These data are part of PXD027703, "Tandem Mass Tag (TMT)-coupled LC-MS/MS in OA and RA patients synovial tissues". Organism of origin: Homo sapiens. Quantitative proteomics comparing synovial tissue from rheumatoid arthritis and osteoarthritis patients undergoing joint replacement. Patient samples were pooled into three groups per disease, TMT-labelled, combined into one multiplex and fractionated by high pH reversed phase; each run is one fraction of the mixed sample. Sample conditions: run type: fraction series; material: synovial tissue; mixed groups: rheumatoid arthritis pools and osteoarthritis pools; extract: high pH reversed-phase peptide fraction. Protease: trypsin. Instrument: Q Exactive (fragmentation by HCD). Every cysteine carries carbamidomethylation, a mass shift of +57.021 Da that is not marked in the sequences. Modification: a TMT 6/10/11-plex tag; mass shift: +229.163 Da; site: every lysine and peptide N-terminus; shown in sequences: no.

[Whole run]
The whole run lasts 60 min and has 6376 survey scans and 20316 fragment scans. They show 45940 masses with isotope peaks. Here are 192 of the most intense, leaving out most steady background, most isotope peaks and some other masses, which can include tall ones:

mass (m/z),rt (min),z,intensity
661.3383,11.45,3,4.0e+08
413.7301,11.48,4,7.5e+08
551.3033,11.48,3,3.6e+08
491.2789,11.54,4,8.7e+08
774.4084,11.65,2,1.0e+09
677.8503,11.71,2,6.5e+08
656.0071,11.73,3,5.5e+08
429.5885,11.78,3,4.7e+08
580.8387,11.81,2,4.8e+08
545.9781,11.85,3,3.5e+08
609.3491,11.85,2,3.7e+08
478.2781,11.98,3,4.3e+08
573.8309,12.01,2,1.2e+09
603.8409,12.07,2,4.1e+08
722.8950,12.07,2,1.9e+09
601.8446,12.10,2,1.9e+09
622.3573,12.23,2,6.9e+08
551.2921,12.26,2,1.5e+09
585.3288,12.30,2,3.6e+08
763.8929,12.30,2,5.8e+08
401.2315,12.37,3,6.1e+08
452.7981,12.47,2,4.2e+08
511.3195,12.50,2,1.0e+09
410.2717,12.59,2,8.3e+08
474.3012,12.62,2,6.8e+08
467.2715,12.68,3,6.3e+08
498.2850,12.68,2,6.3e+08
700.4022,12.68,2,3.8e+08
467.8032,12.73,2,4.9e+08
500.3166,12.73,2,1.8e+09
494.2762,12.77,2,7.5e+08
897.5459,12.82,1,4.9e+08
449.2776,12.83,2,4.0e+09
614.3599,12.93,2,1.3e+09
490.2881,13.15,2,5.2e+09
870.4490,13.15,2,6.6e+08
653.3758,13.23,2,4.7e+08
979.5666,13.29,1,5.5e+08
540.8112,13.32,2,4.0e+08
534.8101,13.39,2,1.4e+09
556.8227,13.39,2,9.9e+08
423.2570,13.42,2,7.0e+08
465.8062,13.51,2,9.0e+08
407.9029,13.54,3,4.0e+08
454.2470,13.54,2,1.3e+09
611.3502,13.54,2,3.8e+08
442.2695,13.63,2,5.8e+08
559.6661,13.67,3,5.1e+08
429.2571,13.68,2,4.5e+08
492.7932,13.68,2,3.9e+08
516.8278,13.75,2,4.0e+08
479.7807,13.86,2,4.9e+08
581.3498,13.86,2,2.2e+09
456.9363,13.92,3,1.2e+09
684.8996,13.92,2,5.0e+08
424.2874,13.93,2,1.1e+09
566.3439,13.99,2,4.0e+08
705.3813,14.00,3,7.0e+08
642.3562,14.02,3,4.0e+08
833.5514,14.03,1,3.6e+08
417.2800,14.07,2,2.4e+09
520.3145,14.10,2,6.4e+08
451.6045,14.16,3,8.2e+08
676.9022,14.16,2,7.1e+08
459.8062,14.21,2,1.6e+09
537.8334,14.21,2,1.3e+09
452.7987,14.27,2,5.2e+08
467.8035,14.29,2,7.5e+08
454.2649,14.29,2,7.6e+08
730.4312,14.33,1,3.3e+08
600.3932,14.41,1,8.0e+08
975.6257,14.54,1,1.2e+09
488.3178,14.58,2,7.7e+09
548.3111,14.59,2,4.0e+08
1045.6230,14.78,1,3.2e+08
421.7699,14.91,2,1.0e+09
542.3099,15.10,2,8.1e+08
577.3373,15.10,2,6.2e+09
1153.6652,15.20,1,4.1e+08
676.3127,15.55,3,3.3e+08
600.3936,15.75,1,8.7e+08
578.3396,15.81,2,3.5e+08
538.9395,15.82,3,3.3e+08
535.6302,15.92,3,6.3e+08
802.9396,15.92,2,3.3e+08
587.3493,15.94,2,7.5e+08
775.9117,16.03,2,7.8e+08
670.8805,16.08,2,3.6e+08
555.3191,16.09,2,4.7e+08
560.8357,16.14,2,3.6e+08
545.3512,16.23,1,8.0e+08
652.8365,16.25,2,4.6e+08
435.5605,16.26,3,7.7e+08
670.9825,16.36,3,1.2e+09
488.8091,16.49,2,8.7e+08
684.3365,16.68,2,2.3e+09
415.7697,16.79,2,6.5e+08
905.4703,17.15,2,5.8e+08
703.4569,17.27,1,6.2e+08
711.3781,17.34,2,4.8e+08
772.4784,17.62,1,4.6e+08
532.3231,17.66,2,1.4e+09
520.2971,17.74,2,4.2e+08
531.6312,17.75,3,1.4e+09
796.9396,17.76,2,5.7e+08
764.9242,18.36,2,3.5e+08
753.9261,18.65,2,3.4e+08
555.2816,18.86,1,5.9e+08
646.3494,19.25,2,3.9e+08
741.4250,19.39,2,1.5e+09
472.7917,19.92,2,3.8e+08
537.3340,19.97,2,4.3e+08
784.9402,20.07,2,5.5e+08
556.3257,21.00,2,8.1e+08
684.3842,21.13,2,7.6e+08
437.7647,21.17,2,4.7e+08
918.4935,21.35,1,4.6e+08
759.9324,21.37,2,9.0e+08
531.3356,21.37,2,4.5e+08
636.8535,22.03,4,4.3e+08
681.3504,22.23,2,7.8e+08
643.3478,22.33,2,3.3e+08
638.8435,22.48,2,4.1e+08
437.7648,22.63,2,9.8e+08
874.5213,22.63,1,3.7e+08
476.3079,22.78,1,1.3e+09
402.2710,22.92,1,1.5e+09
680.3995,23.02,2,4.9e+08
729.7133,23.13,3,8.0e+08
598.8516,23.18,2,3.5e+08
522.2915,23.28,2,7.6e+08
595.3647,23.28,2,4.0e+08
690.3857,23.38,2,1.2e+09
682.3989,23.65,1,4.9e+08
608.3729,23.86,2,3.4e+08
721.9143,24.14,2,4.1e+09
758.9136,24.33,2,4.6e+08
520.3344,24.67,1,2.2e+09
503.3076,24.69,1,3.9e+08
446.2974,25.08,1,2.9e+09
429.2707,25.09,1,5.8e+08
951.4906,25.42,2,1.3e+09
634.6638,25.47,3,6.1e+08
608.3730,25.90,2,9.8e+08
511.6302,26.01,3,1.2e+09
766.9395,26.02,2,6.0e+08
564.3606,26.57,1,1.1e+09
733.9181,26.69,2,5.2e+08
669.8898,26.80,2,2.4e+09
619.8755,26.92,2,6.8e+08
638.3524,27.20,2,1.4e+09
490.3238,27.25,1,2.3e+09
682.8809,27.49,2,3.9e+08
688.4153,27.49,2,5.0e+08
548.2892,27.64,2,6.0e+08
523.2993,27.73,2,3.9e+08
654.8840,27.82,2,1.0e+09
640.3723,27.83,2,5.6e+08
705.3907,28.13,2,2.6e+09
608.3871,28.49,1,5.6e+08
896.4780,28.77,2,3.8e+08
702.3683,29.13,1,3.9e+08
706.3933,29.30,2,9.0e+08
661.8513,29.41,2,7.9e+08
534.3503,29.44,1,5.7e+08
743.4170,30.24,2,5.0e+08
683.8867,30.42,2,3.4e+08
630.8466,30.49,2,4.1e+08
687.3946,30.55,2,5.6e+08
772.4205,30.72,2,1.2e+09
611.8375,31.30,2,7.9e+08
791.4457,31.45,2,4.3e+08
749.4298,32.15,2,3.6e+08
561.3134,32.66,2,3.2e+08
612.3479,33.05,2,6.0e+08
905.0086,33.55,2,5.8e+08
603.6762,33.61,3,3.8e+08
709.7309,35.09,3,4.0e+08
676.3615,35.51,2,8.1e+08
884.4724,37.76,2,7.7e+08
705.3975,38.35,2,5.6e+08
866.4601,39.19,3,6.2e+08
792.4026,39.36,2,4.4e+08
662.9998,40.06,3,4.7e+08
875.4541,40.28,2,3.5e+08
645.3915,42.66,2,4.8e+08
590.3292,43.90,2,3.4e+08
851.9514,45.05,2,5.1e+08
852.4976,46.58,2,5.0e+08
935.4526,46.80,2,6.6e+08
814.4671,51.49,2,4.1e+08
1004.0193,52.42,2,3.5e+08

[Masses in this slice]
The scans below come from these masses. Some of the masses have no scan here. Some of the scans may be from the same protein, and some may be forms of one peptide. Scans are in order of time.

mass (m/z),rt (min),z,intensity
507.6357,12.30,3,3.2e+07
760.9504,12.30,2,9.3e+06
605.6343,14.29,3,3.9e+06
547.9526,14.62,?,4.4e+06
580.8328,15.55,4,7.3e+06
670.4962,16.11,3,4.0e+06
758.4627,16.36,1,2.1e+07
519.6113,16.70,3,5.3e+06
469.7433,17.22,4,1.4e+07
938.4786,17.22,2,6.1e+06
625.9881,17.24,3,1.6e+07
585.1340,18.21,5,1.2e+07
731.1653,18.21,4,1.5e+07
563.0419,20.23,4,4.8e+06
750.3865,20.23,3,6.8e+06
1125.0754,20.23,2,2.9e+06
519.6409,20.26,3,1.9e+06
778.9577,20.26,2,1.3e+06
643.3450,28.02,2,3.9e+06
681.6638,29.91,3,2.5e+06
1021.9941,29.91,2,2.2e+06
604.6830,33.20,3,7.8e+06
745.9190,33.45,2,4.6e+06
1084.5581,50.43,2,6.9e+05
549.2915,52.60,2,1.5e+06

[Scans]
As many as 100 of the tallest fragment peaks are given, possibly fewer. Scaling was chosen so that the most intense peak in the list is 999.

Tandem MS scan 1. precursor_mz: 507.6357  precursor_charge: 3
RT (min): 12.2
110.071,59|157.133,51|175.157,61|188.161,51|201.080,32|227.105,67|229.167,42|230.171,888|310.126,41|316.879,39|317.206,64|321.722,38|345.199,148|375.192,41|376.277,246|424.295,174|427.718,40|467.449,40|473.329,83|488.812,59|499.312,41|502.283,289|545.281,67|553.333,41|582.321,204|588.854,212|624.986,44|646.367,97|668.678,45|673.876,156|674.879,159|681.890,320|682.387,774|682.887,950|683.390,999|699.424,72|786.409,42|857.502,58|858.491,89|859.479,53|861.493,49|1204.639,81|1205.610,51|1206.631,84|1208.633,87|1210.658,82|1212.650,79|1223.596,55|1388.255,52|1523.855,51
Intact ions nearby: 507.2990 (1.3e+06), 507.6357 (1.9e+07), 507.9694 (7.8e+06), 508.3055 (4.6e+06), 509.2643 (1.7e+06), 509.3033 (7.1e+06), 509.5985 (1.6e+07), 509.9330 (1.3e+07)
Fragment annotation:
- whole tag, 230.171
- a1, 317.206
- b1, 345.199
- y1, 376.277
- y3^2, 424.295
- y4^2, 488.812
- b3, 545.281
- y5^2, 553.333
- y6^2, 588.854
Candidate: DAEENKK
Estimated probability: 90%

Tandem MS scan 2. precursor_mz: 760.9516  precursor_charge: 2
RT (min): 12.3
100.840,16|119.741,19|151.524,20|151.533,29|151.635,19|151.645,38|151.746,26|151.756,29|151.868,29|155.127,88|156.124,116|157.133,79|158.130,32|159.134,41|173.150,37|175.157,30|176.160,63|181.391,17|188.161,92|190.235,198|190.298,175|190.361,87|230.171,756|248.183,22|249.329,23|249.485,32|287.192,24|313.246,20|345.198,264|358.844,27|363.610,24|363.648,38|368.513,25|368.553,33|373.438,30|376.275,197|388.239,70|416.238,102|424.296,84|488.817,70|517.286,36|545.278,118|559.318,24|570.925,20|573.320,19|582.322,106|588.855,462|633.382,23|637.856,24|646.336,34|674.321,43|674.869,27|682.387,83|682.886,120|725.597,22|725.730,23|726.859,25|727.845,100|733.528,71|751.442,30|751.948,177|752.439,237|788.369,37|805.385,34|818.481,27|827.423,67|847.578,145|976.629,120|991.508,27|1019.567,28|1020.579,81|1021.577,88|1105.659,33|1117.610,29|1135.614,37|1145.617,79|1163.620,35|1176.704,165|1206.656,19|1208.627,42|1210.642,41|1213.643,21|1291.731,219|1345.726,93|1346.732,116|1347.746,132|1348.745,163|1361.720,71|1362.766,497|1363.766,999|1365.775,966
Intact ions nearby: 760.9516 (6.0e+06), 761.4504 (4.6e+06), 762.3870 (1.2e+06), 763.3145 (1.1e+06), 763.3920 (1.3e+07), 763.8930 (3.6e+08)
The same neutral mass as scan 1, in a different charge state and at about the same time. Recurring here: that scan's b1, b3, y1, y4^2 and y6^2.
Fragment annotation:
- whole tag, 230.171
- b1, 345.198
- y1, 376.275
- a2, 388.239
- b2, 416.238
- y4^2, 488.817
- a3, 517.286
- b3, 545.278
- b6^2, 573.320
- y6^2, 588.855
- b4, 674.321
- y2, 733.528
- p-H2O^2, 751.948
- p-NH3^2, 752.439
- b5, 788.369
- y3, 847.578
- y4, 976.629
- y5, 1105.659
- b6, 1145.617
- y6, 1176.704
Candidate: DAEENKK
Estimated probability: 99%

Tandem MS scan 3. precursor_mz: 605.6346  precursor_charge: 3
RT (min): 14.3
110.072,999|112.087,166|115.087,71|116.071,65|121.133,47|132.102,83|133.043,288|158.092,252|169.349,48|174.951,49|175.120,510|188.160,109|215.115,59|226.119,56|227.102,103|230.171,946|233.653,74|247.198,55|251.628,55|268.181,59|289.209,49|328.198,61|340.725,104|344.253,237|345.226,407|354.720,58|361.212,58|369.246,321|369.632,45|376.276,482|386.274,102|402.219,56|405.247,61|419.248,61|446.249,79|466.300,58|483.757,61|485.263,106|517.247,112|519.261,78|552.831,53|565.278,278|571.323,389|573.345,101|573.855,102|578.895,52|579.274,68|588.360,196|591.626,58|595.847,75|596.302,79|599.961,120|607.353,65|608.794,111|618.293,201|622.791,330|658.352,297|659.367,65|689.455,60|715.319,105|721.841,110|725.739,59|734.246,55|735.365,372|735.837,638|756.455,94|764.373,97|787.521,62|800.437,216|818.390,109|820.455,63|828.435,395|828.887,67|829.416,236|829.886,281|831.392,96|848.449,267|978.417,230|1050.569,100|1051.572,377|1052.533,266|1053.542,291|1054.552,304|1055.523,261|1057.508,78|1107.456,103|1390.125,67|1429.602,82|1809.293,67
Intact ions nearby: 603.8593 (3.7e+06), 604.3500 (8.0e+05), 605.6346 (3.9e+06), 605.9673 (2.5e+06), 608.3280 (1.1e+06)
Fragment annotation:
- imm R-NH3, 112.087
- imm C(cam), 133.043
- y1-NH3, 158.092
- y1, 175.120
- y2-NH3, 215.115
- whole tag, 230.171
- b2-NH3^2, 233.653
- y3-NH3, 328.198
- y3, 345.226
- b4^2, 354.720
- b1, 386.274
- b5^2, 419.248
- b2-NH3, 466.300
- y5, 571.323
- b7^2, 579.274
- p-NH3^3, 599.961
- b8^2, 622.791
- y6, 658.352
- y12^2, 715.319
- b10^2, 735.837
- y7, 818.390
- b5-NH3, 820.455
- y8, 978.417
- y9, 1107.456
- y12, 1429.602
Candidate: RPPQECCSPELGR
Estimated probability: 99%

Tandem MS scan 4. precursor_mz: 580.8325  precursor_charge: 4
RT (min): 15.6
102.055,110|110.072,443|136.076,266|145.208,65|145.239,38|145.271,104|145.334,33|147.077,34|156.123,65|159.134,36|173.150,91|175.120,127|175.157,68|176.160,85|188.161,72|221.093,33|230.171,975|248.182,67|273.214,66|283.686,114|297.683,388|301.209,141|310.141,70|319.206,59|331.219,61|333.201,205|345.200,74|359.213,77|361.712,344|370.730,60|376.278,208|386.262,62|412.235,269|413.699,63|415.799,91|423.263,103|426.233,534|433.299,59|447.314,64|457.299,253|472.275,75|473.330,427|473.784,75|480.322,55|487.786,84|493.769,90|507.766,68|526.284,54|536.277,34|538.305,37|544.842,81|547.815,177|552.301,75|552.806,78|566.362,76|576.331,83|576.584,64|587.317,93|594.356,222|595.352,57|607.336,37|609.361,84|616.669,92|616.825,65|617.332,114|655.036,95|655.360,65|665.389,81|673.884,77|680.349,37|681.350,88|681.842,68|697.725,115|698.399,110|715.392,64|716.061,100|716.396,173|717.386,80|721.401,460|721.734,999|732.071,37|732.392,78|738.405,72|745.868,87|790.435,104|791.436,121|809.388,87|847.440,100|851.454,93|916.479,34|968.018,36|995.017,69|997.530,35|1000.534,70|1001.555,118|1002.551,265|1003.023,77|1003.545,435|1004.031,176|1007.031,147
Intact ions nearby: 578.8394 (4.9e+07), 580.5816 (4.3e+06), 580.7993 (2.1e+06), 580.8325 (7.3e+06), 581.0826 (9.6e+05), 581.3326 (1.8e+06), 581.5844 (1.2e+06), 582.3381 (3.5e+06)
Fragment annotation:
- imm E, 102.055
- whole tag, 230.171
- a1, 331.219
- b1, 359.213
- y1, 376.278
- y3^2, 415.799
- b3^2, 423.263
- y2, 473.330
- y4^2, 480.322
- b4^2, 487.786
- y5^2, 544.842
- b5^2, 552.301
- b5^2 M+1, 552.806
- p-H2O^4, 576.331
- p-NH3^4, 576.584
- y6^2, 609.361
- b9^3, 616.669
- b6^2, 616.825
- y7^2, 673.884
- b7^2, 681.350
- y8^2, 738.405
- b8^2, 745.868
Candidate: EKEEEEEEKPK
Estimated probability: 90%

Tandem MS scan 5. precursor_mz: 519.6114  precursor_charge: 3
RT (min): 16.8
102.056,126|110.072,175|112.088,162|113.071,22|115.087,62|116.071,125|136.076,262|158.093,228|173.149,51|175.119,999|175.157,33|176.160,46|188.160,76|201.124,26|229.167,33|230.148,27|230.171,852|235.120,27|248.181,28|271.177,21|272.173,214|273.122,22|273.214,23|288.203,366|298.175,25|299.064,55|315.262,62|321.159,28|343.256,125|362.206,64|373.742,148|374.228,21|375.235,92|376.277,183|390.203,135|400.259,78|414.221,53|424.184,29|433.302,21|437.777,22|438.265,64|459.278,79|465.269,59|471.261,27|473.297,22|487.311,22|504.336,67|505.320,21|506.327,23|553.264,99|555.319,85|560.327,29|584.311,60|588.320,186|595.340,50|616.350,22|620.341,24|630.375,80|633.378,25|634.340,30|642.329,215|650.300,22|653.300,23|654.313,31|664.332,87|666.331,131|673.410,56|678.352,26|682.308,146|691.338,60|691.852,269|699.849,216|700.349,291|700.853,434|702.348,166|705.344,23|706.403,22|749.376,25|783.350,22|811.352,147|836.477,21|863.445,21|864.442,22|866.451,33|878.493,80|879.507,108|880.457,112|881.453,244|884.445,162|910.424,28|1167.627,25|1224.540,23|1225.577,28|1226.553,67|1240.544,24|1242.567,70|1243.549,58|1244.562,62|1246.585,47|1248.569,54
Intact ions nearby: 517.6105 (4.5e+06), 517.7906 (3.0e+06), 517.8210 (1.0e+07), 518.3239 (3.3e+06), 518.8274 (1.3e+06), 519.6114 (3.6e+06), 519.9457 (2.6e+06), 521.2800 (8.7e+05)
Fragment annotation:
- imm E, 102.056
- imm R-NH3, 112.088
- imm Y, 136.076
- y1-NH3, 158.093
- y1, 175.119
- whole tag, 230.171
- y2-NH3, 273.122
- a1, 362.206
- y4^2, 373.742
- b1, 390.203
- y5^2, 438.265
- b2, 553.264
- y7^2, 584.311
- y3-NH3, 630.375
- b6^2, 634.340
- a3, 654.313
- b3, 682.308
- b7^2, 691.852
- b4, 811.352
- b5, 910.424
- y7, 1167.627
Candidate: CYEEVKDR
Estimated probability: 99%

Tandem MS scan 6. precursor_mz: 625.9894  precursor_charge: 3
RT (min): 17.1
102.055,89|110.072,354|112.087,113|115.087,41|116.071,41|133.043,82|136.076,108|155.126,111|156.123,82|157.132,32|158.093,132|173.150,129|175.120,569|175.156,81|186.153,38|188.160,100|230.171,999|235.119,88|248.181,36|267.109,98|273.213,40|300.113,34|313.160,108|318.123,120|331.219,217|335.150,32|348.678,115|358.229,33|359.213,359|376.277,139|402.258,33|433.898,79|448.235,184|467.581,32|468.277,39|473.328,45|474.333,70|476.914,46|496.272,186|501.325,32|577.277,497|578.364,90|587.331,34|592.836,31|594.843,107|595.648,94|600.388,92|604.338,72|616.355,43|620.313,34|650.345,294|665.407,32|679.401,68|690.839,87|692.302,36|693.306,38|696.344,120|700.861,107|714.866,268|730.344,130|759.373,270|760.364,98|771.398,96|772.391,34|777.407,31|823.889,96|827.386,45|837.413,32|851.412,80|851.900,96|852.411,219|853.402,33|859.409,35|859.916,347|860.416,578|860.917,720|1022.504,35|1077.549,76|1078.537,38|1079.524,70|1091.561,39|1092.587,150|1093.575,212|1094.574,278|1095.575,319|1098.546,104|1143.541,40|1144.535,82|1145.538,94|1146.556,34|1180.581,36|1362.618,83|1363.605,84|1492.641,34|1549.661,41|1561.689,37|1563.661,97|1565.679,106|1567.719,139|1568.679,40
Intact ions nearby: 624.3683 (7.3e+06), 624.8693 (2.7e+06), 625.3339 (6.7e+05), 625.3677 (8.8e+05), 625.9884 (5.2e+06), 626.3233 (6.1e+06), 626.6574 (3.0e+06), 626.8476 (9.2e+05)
Fragment annotation:
- imm E, 102.055
- imm H, 110.072
- imm R-NH3, 112.087
- imm C(cam), 133.043
- y1-NH3, 158.093
- y1, 175.120
- whole tag, 230.171
- b3^2, 313.160
- y2-NH3, 318.123
- a1, 331.219
- y2, 335.150
- b4^2, 348.678
- b1, 359.213
- y3, 448.235
- a2, 468.277
- b2, 496.272
- y4, 577.277
- b6^2, 592.836
- p-NH3^3, 620.313
- b7^2, 650.345
- y9^2, 690.839
- y5, 692.302
- b4, 696.344
- b8^2, 714.866
- y10^2, 759.373
- b9^2, 771.398
- b5, 827.386
- b10^2, 851.412
- y7, 1180.581
Candidate: EHEAMKDELCR
Estimated probability: 99%

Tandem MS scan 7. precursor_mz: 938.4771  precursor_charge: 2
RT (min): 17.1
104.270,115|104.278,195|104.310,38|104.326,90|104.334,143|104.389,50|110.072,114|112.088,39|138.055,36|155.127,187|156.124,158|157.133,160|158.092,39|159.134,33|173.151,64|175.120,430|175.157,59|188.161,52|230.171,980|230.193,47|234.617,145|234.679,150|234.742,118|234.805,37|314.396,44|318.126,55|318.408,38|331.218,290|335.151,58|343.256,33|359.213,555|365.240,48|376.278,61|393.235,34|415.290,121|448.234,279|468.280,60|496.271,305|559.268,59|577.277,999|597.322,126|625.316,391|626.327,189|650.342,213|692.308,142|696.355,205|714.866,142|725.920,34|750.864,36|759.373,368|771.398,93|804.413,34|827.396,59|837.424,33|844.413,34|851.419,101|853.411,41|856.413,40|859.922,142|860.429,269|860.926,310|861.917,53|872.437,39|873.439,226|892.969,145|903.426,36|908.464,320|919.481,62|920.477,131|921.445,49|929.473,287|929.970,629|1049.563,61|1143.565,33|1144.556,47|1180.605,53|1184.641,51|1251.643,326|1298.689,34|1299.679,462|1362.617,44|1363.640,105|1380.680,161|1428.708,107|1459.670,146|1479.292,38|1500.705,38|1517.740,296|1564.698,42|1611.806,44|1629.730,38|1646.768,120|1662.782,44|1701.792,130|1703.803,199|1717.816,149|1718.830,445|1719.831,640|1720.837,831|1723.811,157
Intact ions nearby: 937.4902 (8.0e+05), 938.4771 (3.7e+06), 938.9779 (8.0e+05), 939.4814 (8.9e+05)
Same neutral mass as scan 6, in a different charge state and at about the same time. Recurring here: that scan's b10^2, y1, y2, y3, y4, y5, y7 and y10^2.
Fragment annotation:
- imm H, 110.072
- imm R-NH3, 112.088
- y1-NH3, 158.092
- y1, 175.120
- whole tag, 230.171
- y2-NH3, 318.126
- a1, 331.218
- y2, 335.151
- b1, 359.213
- y3, 448.234
- a2, 468.280
- b2, 496.271
- y4-H2O, 559.268
- y4, 577.277
- a3, 597.322
- b3, 625.316
- y8^2, 626.327
- b7^2, 650.342
- y5, 692.308
- b4, 696.355
- b8^2, 714.866
- y10-NH3^2, 750.864
- y10^2, 759.373
- b9^2, 771.398
- b5, 827.396
- b10^2, 851.419
- p-H2O^2, 929.473
- p-NH3^2, 929.970
- y6, 1049.563
- y7, 1180.605
- b6, 1184.641
- y8, 1251.643
- b7, 1299.679
- y9-NH3, 1363.640
- y9, 1380.680
- b8, 1428.708
- y10-NH3, 1500.705
- y10, 1517.740
Candidate: EHEAMKDELCR
Estimated probability: 99%

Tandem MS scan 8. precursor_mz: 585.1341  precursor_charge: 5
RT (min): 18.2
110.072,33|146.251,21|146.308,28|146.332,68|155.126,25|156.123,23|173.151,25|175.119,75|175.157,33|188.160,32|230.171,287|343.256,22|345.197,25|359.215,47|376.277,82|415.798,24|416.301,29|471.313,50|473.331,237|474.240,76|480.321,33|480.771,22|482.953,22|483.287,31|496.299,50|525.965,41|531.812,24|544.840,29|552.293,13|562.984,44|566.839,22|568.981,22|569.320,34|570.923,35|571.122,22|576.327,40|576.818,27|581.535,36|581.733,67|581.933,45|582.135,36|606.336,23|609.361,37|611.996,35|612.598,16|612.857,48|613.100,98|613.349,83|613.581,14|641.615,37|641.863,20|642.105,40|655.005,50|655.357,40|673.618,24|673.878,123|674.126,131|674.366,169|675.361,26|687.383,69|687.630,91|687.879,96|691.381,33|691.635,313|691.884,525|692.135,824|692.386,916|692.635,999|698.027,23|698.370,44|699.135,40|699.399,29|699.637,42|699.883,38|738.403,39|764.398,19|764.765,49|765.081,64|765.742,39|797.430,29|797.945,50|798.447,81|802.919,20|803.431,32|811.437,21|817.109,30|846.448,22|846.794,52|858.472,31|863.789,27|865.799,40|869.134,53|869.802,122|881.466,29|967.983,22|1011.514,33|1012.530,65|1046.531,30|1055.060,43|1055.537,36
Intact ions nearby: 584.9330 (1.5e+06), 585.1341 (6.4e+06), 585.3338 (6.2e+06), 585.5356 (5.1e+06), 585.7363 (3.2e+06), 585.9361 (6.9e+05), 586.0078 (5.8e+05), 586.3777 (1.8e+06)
Against scan 4, the neutral mass is about 601.33 Da heavier. Recurring here: scan 4's y1, y2, y3^2, y4^2, y5^2, y6^2, y7^2 and y8^2. Moved by the same mass, divided by the ion's charge: that scan's b8^2 to 1046.531 (b11^2 here), b9^3 to 817.109 (b12^3 here).
Fragment annotation:
- whole tag, 230.171
- b1, 359.215
- y1, 376.277
- y3^2, 415.798
- y4-H2O^2, 471.313
- y2, 473.331
- b2, 474.240
- y4^2, 480.321
- b4^2, 480.771
- b6^3, 482.953
- b6^3 M+1, 483.287
- b7^3, 525.965
- y5^2, 544.840
- b8^3, 568.981
- b8^3 M+1, 569.320
- p-H2O^5, 581.535
- p-NH3^5, 581.733
- p-NH3^5 M+1, 581.933
- p-NH3^5 M+2, 582.135
- y6^2, 609.361
- b9^3, 611.996
- b10^3, 655.005
- y7^2, 673.878
- b11^3, 698.027
- y8^2, 738.403
- y9^2, 802.919
- b12^3, 817.109
- b11^2, 1046.531
Candidate: EDKEKEEEEEEKPK
Estimated probability: 90%

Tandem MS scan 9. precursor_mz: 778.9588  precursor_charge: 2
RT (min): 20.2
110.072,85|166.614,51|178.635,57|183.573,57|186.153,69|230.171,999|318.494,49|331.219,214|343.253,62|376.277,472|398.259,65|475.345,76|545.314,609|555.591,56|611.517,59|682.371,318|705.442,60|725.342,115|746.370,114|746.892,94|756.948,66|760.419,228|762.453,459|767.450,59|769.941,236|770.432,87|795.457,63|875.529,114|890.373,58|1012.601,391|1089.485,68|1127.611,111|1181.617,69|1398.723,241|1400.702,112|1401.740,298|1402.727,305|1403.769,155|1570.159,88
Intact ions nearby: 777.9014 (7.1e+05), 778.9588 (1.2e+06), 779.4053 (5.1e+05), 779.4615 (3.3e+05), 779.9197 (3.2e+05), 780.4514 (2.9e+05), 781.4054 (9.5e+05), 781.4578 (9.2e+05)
Fragment annotation:
- imm H, 110.072
- whole tag, 230.171
- b1, 331.219
- y1, 376.277
- y2, 475.345
- b3, 545.314
- b4, 682.371
- y4, 705.442
- y5, 762.453
- p-H2O^2, 769.941
- p-NH3^2, 770.432
- b5, 795.457
- y6, 875.529
- y7, 1012.601
- y8, 1127.611
Candidate: TVDHLGTEVK
Estimated probability: 99%

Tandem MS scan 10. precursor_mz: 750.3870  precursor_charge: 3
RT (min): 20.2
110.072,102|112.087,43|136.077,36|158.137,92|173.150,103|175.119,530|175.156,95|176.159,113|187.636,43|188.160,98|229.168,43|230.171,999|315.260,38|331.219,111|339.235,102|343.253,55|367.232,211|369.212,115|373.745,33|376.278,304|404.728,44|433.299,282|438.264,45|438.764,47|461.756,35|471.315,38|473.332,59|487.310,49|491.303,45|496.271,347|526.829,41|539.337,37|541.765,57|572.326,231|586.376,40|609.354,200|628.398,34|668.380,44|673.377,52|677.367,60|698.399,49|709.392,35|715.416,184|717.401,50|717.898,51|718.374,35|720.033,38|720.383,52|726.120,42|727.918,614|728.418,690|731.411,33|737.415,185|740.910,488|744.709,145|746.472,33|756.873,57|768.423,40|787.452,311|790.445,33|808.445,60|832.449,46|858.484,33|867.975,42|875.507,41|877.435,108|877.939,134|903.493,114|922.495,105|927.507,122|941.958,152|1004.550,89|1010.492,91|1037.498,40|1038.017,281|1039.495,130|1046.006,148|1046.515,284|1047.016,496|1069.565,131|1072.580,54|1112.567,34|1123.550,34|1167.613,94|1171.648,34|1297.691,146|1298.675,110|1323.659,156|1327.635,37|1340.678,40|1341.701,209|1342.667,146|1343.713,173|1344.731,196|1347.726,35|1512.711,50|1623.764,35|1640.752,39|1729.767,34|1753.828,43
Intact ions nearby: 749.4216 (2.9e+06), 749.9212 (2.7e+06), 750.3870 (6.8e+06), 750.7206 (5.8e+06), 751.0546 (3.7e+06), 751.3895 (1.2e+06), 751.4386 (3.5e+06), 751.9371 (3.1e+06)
Compared with scan 5, this peptide measures about 692.33 Da heavier. The peaks in common include that scan's y1, y4^2, y5^2 and y7. Moved by the same mass, divided by the ion's charge: scan 5's b7^2 to 1038.017 (b13^2 here).
Fragment annotation:
- imm H, 110.072
- imm R-NH3, 112.087
- imm Y, 136.077
- y1, 175.119
- whole tag, 230.171
- a1, 339.235
- b1, 367.232
- b4^2, 369.212
- y4^2, 373.745
- b5^2, 404.728
- y5^2, 438.264
- y5^2 M+1, 438.764
- b6^2, 461.756
- b2, 496.271
- b7^2, 541.765
- int(EVK), 586.376
- b3, 609.354
- int(EEVK), 715.416
- b4-NH3, 720.383
- b4, 737.415
- p-NH3^3, 744.709
- y4, 746.472
- y10^2, 756.873
- b5-H2O, 790.445
- b5, 808.445
- y5-NH3, 858.484
- y5, 875.507
- y12^2, 877.435
- y12^2 M+1, 877.939
- b6, 922.495
- y13^2, 941.958
- y6, 1004.550
- b13^2, 1038.017
- y7, 1167.613
- y8, 1327.635
- y10, 1512.711
- y11-NH3, 1623.764
Candidate: HELQANCYEEVKDR
Estimated probability: 99%

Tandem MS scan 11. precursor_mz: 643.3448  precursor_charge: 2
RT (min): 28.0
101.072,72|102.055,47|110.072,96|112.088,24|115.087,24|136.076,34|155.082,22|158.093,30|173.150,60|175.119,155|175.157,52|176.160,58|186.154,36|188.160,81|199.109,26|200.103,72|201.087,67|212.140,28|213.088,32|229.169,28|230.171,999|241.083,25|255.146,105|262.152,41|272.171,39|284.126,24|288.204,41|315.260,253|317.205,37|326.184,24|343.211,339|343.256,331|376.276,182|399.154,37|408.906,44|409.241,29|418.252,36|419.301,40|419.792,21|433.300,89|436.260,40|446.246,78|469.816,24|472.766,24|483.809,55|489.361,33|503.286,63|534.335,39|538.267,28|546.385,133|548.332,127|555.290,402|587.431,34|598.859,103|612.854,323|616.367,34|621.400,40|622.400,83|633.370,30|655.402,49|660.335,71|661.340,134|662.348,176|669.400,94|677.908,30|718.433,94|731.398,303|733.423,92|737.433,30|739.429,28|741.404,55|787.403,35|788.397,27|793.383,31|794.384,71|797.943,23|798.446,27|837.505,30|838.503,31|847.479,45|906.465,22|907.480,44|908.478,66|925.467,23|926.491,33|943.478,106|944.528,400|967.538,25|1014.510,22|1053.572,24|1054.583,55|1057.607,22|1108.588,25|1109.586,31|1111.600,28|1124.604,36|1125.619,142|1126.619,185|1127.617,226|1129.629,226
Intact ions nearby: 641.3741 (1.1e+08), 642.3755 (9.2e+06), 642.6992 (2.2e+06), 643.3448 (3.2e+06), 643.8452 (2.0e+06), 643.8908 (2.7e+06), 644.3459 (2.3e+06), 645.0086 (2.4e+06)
Fragment annotation:
- imm R-NH3, 112.088
- y1-NH3, 158.093
- y1, 175.119
- whole tag, 230.171
- y2-NH3, 255.146
- y2, 272.171
- int(PDA), 284.126
- a1, 315.260
- y3-NH3, 326.184
- y3, 343.211
- b1, 343.256
- int(DPDA), 399.154
- b2, 503.286
- y5-NH3, 538.267
- y5, 555.290
- b3, 616.367
- b4, 731.398
- b6-H2O, 925.467
- b6, 943.478
- b7, 1014.510
Candidate: ICLDPDAPR
Estimated probability: 99%

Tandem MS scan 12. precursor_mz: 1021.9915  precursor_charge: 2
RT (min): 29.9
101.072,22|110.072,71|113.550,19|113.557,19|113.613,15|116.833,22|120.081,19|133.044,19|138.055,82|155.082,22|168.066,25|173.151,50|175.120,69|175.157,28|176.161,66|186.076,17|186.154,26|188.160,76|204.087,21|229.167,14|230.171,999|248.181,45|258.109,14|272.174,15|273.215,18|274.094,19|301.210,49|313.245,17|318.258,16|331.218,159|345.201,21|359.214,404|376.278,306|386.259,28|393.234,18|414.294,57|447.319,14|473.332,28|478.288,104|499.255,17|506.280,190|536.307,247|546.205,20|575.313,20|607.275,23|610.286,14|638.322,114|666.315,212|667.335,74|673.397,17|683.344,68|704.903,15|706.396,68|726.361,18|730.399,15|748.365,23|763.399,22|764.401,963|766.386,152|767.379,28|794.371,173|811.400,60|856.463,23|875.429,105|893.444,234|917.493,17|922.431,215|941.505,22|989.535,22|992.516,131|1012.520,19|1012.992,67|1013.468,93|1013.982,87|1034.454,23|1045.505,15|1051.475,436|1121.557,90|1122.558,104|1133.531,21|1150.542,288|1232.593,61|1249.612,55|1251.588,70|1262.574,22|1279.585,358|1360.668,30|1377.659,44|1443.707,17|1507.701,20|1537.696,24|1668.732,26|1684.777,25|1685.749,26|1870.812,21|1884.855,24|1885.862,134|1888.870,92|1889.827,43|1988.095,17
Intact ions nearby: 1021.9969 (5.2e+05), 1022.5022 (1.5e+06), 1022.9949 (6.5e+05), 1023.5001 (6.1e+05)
Fragment annotation:
- imm Q, 101.072
- imm F, 120.081
- imm C(cam), 133.044
- whole tag, 230.171
- int(QE), 258.109
- a1, 331.218
- b1, 359.214
- y1, 376.278
- a2, 478.288
- b2, 506.280
- y2, 536.307
- a3, 638.322
- b3, 666.315
- y4, 764.401
- b4, 794.371
- y5-H2O, 875.429
- y5, 893.444
- b5, 922.431
- y6, 992.516
- p-H2O^2, 1012.992
- b6-NH3, 1034.454
- b6, 1051.475
- y7, 1121.557
- y7 M+1, 1122.558
- b7, 1150.542
- y8-NH3, 1232.593
- y8, 1249.612
- a8, 1251.588
- b8, 1279.585
- y10, 1537.696
- y11, 1684.777
Candidate: EFCQQEVEPMCK
Estimated probability: 99%

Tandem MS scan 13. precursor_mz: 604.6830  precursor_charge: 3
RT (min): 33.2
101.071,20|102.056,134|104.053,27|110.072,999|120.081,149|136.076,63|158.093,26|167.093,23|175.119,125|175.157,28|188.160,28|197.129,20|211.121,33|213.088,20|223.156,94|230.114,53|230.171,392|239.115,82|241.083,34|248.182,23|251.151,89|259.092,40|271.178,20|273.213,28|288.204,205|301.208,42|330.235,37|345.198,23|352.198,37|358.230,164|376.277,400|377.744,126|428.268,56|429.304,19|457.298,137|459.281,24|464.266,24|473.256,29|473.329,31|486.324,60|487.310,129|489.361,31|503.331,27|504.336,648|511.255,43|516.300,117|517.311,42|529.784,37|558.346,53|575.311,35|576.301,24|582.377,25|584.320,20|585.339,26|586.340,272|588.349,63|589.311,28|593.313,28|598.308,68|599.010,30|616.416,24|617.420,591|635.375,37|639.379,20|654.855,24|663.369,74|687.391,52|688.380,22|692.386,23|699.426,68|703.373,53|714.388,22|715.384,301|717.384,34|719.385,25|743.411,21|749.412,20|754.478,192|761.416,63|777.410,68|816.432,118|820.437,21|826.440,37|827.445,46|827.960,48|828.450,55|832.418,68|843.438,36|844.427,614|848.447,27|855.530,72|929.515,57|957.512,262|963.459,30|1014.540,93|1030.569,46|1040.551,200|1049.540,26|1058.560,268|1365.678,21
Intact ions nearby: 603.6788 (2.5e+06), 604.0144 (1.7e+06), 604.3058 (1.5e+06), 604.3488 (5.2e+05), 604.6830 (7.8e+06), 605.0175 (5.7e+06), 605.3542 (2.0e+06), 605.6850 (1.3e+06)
Fragment annotation:
- imm Q, 101.071
- imm E, 102.056
- imm H, 110.072
- int(TH-CO), 211.121
- int(HL-CO), 223.156
- whole tag, 230.171
- int(TH), 239.115
- int(EE-H2O), 241.083
- int(HL), 251.151
- int(EE), 259.092
- a1, 330.235
- int(LTH), 352.198
- b1, 358.230
- y1, 376.277
- y4^2, 377.744
- y5^2, 428.268
- a2, 429.304
- b2, 457.298
- y2-H2O, 486.324
- y2-NH3, 487.310
- y2, 504.336
- a3, 558.346
- b3, 586.340
- b8-H2O^2, 589.311
- b8^2, 598.308
- p-NH3^3, 599.010
- y3, 617.420
- b9^2, 654.855
- a4, 687.391
- b4, 715.384
- y4, 754.478
- a5, 816.432
- b5, 844.427
- y5, 855.530
- a6, 929.515
- b6, 957.512
- a7, 1030.569
- b7-H2O, 1040.551
- b7, 1058.560
Candidate: QVEEELTHLQK
Estimated probability: 99%

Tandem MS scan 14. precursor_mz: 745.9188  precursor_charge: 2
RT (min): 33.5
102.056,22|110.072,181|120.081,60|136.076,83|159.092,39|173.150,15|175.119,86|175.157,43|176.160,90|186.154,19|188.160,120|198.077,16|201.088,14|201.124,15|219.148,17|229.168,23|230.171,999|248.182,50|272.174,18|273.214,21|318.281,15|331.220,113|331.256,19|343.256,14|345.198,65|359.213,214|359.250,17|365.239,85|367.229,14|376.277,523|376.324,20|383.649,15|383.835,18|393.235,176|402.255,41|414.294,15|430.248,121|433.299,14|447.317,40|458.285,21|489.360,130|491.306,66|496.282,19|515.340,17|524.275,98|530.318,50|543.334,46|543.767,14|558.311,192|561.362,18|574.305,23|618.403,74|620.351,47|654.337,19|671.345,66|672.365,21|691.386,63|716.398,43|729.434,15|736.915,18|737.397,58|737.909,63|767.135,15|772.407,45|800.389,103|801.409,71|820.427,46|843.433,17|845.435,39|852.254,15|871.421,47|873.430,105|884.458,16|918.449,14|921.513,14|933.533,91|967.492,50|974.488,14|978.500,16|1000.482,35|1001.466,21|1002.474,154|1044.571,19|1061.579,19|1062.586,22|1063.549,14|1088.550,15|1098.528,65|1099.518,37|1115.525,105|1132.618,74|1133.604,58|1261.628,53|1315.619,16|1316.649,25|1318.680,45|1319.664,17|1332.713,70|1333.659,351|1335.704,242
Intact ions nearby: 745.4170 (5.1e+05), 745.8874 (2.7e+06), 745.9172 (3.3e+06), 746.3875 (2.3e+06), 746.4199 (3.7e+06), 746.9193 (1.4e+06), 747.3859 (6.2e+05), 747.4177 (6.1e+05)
Fragment annotation:
- imm E, 102.056
- imm W, 159.092
- whole tag, 230.171
- a1, 331.220
- b1, 359.213
- y1-NH3, 359.250
- y1, 376.277
- a2, 402.255
- b2, 430.248
- y2, 489.360
- a3, 530.318
- b3, 558.311
- y3, 618.403
- y4-H2O, 729.434
- p-H2O^2, 736.915
- p-NH3^2, 737.397
- a5, 845.435
- b5, 873.430
- y5, 933.533
- b6, 1002.474
- y6, 1061.579
- y6 M+1, 1062.586
- b7-NH3, 1098.528
- y7, 1132.618
Candidate: EAQWEELK
Estimated probability: 99%
Probable second peptide in the scan: YMFEAEDK (2+, m/z 745.89): y2 491.306, b2 524.275, b3 671.345, y4 691.386, b4 800.389, y5 820.427, b5 871.421, y6 967.492

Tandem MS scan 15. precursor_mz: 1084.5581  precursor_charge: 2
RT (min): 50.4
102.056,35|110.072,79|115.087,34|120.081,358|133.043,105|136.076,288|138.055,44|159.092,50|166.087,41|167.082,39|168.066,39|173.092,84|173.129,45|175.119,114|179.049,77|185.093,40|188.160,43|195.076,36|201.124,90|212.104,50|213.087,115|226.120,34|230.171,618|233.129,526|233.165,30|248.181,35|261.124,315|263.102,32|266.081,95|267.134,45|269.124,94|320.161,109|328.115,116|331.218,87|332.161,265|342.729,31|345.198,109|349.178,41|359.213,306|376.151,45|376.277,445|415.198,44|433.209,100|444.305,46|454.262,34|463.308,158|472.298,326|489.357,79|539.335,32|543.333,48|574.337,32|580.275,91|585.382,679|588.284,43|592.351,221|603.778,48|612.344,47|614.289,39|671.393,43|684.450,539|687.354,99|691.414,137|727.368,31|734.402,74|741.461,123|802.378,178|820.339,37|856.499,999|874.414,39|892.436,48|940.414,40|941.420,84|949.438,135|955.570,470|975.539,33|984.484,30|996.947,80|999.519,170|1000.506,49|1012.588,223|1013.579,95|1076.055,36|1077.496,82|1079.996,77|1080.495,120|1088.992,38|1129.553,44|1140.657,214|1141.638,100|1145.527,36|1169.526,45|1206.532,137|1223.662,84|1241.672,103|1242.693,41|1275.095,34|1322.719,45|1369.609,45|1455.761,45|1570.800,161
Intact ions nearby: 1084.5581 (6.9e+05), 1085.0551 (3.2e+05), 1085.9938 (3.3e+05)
Fragment annotation:
- imm E, 102.056
- imm F, 120.081
- imm Y, 136.076
- y1, 166.087
- int(AT), 173.092
- int(TV-CO), 173.129
- int(DP-CO), 185.093
- int(TV), 201.124
- int(DP), 213.087
- whole tag, 230.171
- int(PY-CO), 233.129
- int(PY), 261.124
- y2, 267.134
- y3-H2O, 320.161
- int(DDP), 328.115
- a1, 331.218
- int(PYA), 332.161
- b1, 359.213
- int(DPY), 376.151
- int(PYAT), 433.209
- a2, 444.305
- b2, 472.298
- y5-H2O, 580.275
- b3, 585.382
- b4, 684.450
- b6, 856.499
- b7, 955.570
- b8, 1012.588
- b9, 1140.657
Candidate: EILVGDVGQTVDDPYATF
Estimated probability: 99%

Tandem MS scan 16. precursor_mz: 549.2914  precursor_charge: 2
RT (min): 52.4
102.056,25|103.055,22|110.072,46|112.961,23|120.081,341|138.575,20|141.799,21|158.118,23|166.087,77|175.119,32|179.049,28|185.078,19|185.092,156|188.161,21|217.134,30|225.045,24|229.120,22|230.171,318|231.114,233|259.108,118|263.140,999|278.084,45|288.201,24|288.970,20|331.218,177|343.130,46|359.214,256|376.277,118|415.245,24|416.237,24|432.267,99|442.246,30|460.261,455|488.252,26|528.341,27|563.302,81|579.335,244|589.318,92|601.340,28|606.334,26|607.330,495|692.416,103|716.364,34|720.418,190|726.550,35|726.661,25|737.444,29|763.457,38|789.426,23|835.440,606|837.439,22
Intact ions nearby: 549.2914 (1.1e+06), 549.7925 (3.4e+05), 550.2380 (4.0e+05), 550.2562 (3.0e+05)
Fragment annotation:
- imm E, 102.056
- imm F, 120.081
- y1, 166.087
- int(LD), 229.120
- whole tag, 230.171
- y2, 263.140
- a1, 331.218
- b1, 359.214
- a2, 432.267
- b2, 460.261
- a3, 579.335
- b3-H2O, 589.318
- b3, 607.330
- a4, 692.416
- b4, 720.418
- b5, 835.440
Candidate: ETFLDPF
Estimated probability: 98%

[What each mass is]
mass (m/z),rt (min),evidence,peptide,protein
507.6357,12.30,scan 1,DAEENKK,CALD1
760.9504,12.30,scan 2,DAEENKK,CALD1
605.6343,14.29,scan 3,RPPQECCSPELGR,EMILIN1
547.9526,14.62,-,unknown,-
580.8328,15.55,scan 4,EKEEEEEEKPK,CALD1
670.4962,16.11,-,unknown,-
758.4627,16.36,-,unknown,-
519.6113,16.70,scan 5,CYEEVKDR,CFL1
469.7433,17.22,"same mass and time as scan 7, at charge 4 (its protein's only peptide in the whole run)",EHEAMKDELCR,MFAP5 (rests on one peptide)
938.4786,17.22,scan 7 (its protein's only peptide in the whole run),EHEAMKDELCR,MFAP5 (rests on one peptide)
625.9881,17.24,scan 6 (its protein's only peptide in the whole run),EHEAMKDELCR,MFAP5 (rests on one peptide)
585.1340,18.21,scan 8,EDKEKEEEEEEKPK,CALD1
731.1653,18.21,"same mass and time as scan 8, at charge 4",EDKEKEEEEEEKPK,CALD1
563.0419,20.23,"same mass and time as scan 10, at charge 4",HELQANCYEEVKDR,CFL1
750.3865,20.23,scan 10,HELQANCYEEVKDR,CFL1
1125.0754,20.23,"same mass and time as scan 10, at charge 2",HELQANCYEEVKDR,CFL1
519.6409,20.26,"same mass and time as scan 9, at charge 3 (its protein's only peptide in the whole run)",TVDHLGTEVK,PLAC9 (rests on one peptide)
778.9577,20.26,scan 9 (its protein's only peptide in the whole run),TVDHLGTEVK,PLAC9 (rests on one peptide)
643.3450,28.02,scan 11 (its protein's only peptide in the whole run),ICLDPDAPR,PPBP (rests on one peptide)
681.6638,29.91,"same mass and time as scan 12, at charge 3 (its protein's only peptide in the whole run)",EFCQQEVEPMCK,OTUB1 (rests on one peptide)
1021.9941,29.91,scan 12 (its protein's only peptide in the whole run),EFCQQEVEPMCK,OTUB1 (rests on one peptide)
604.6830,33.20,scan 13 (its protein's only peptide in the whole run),QVEEELTHLQK,TPM4 (rests on one peptide)
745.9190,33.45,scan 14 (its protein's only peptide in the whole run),EAQWEELK,ERC1 (rests on one peptide)
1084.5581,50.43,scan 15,EILVGDVGQTVDDPYATF,CFL1
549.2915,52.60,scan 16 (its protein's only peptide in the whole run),ETFLDPF,PTPRG (rests on one peptide)

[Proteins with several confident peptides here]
- Scans 1, 2, 4 and 8: 3 peptides of Caldesmon (CALD1, Q05682). These scans cover residues 179-199 of its 793 residues.
- Scans 5, 10 and 15: 3 peptides of Cofilin-1 (CFL1, P23528). These scans cover residues 54-71 and 133-146 of its 166 residues.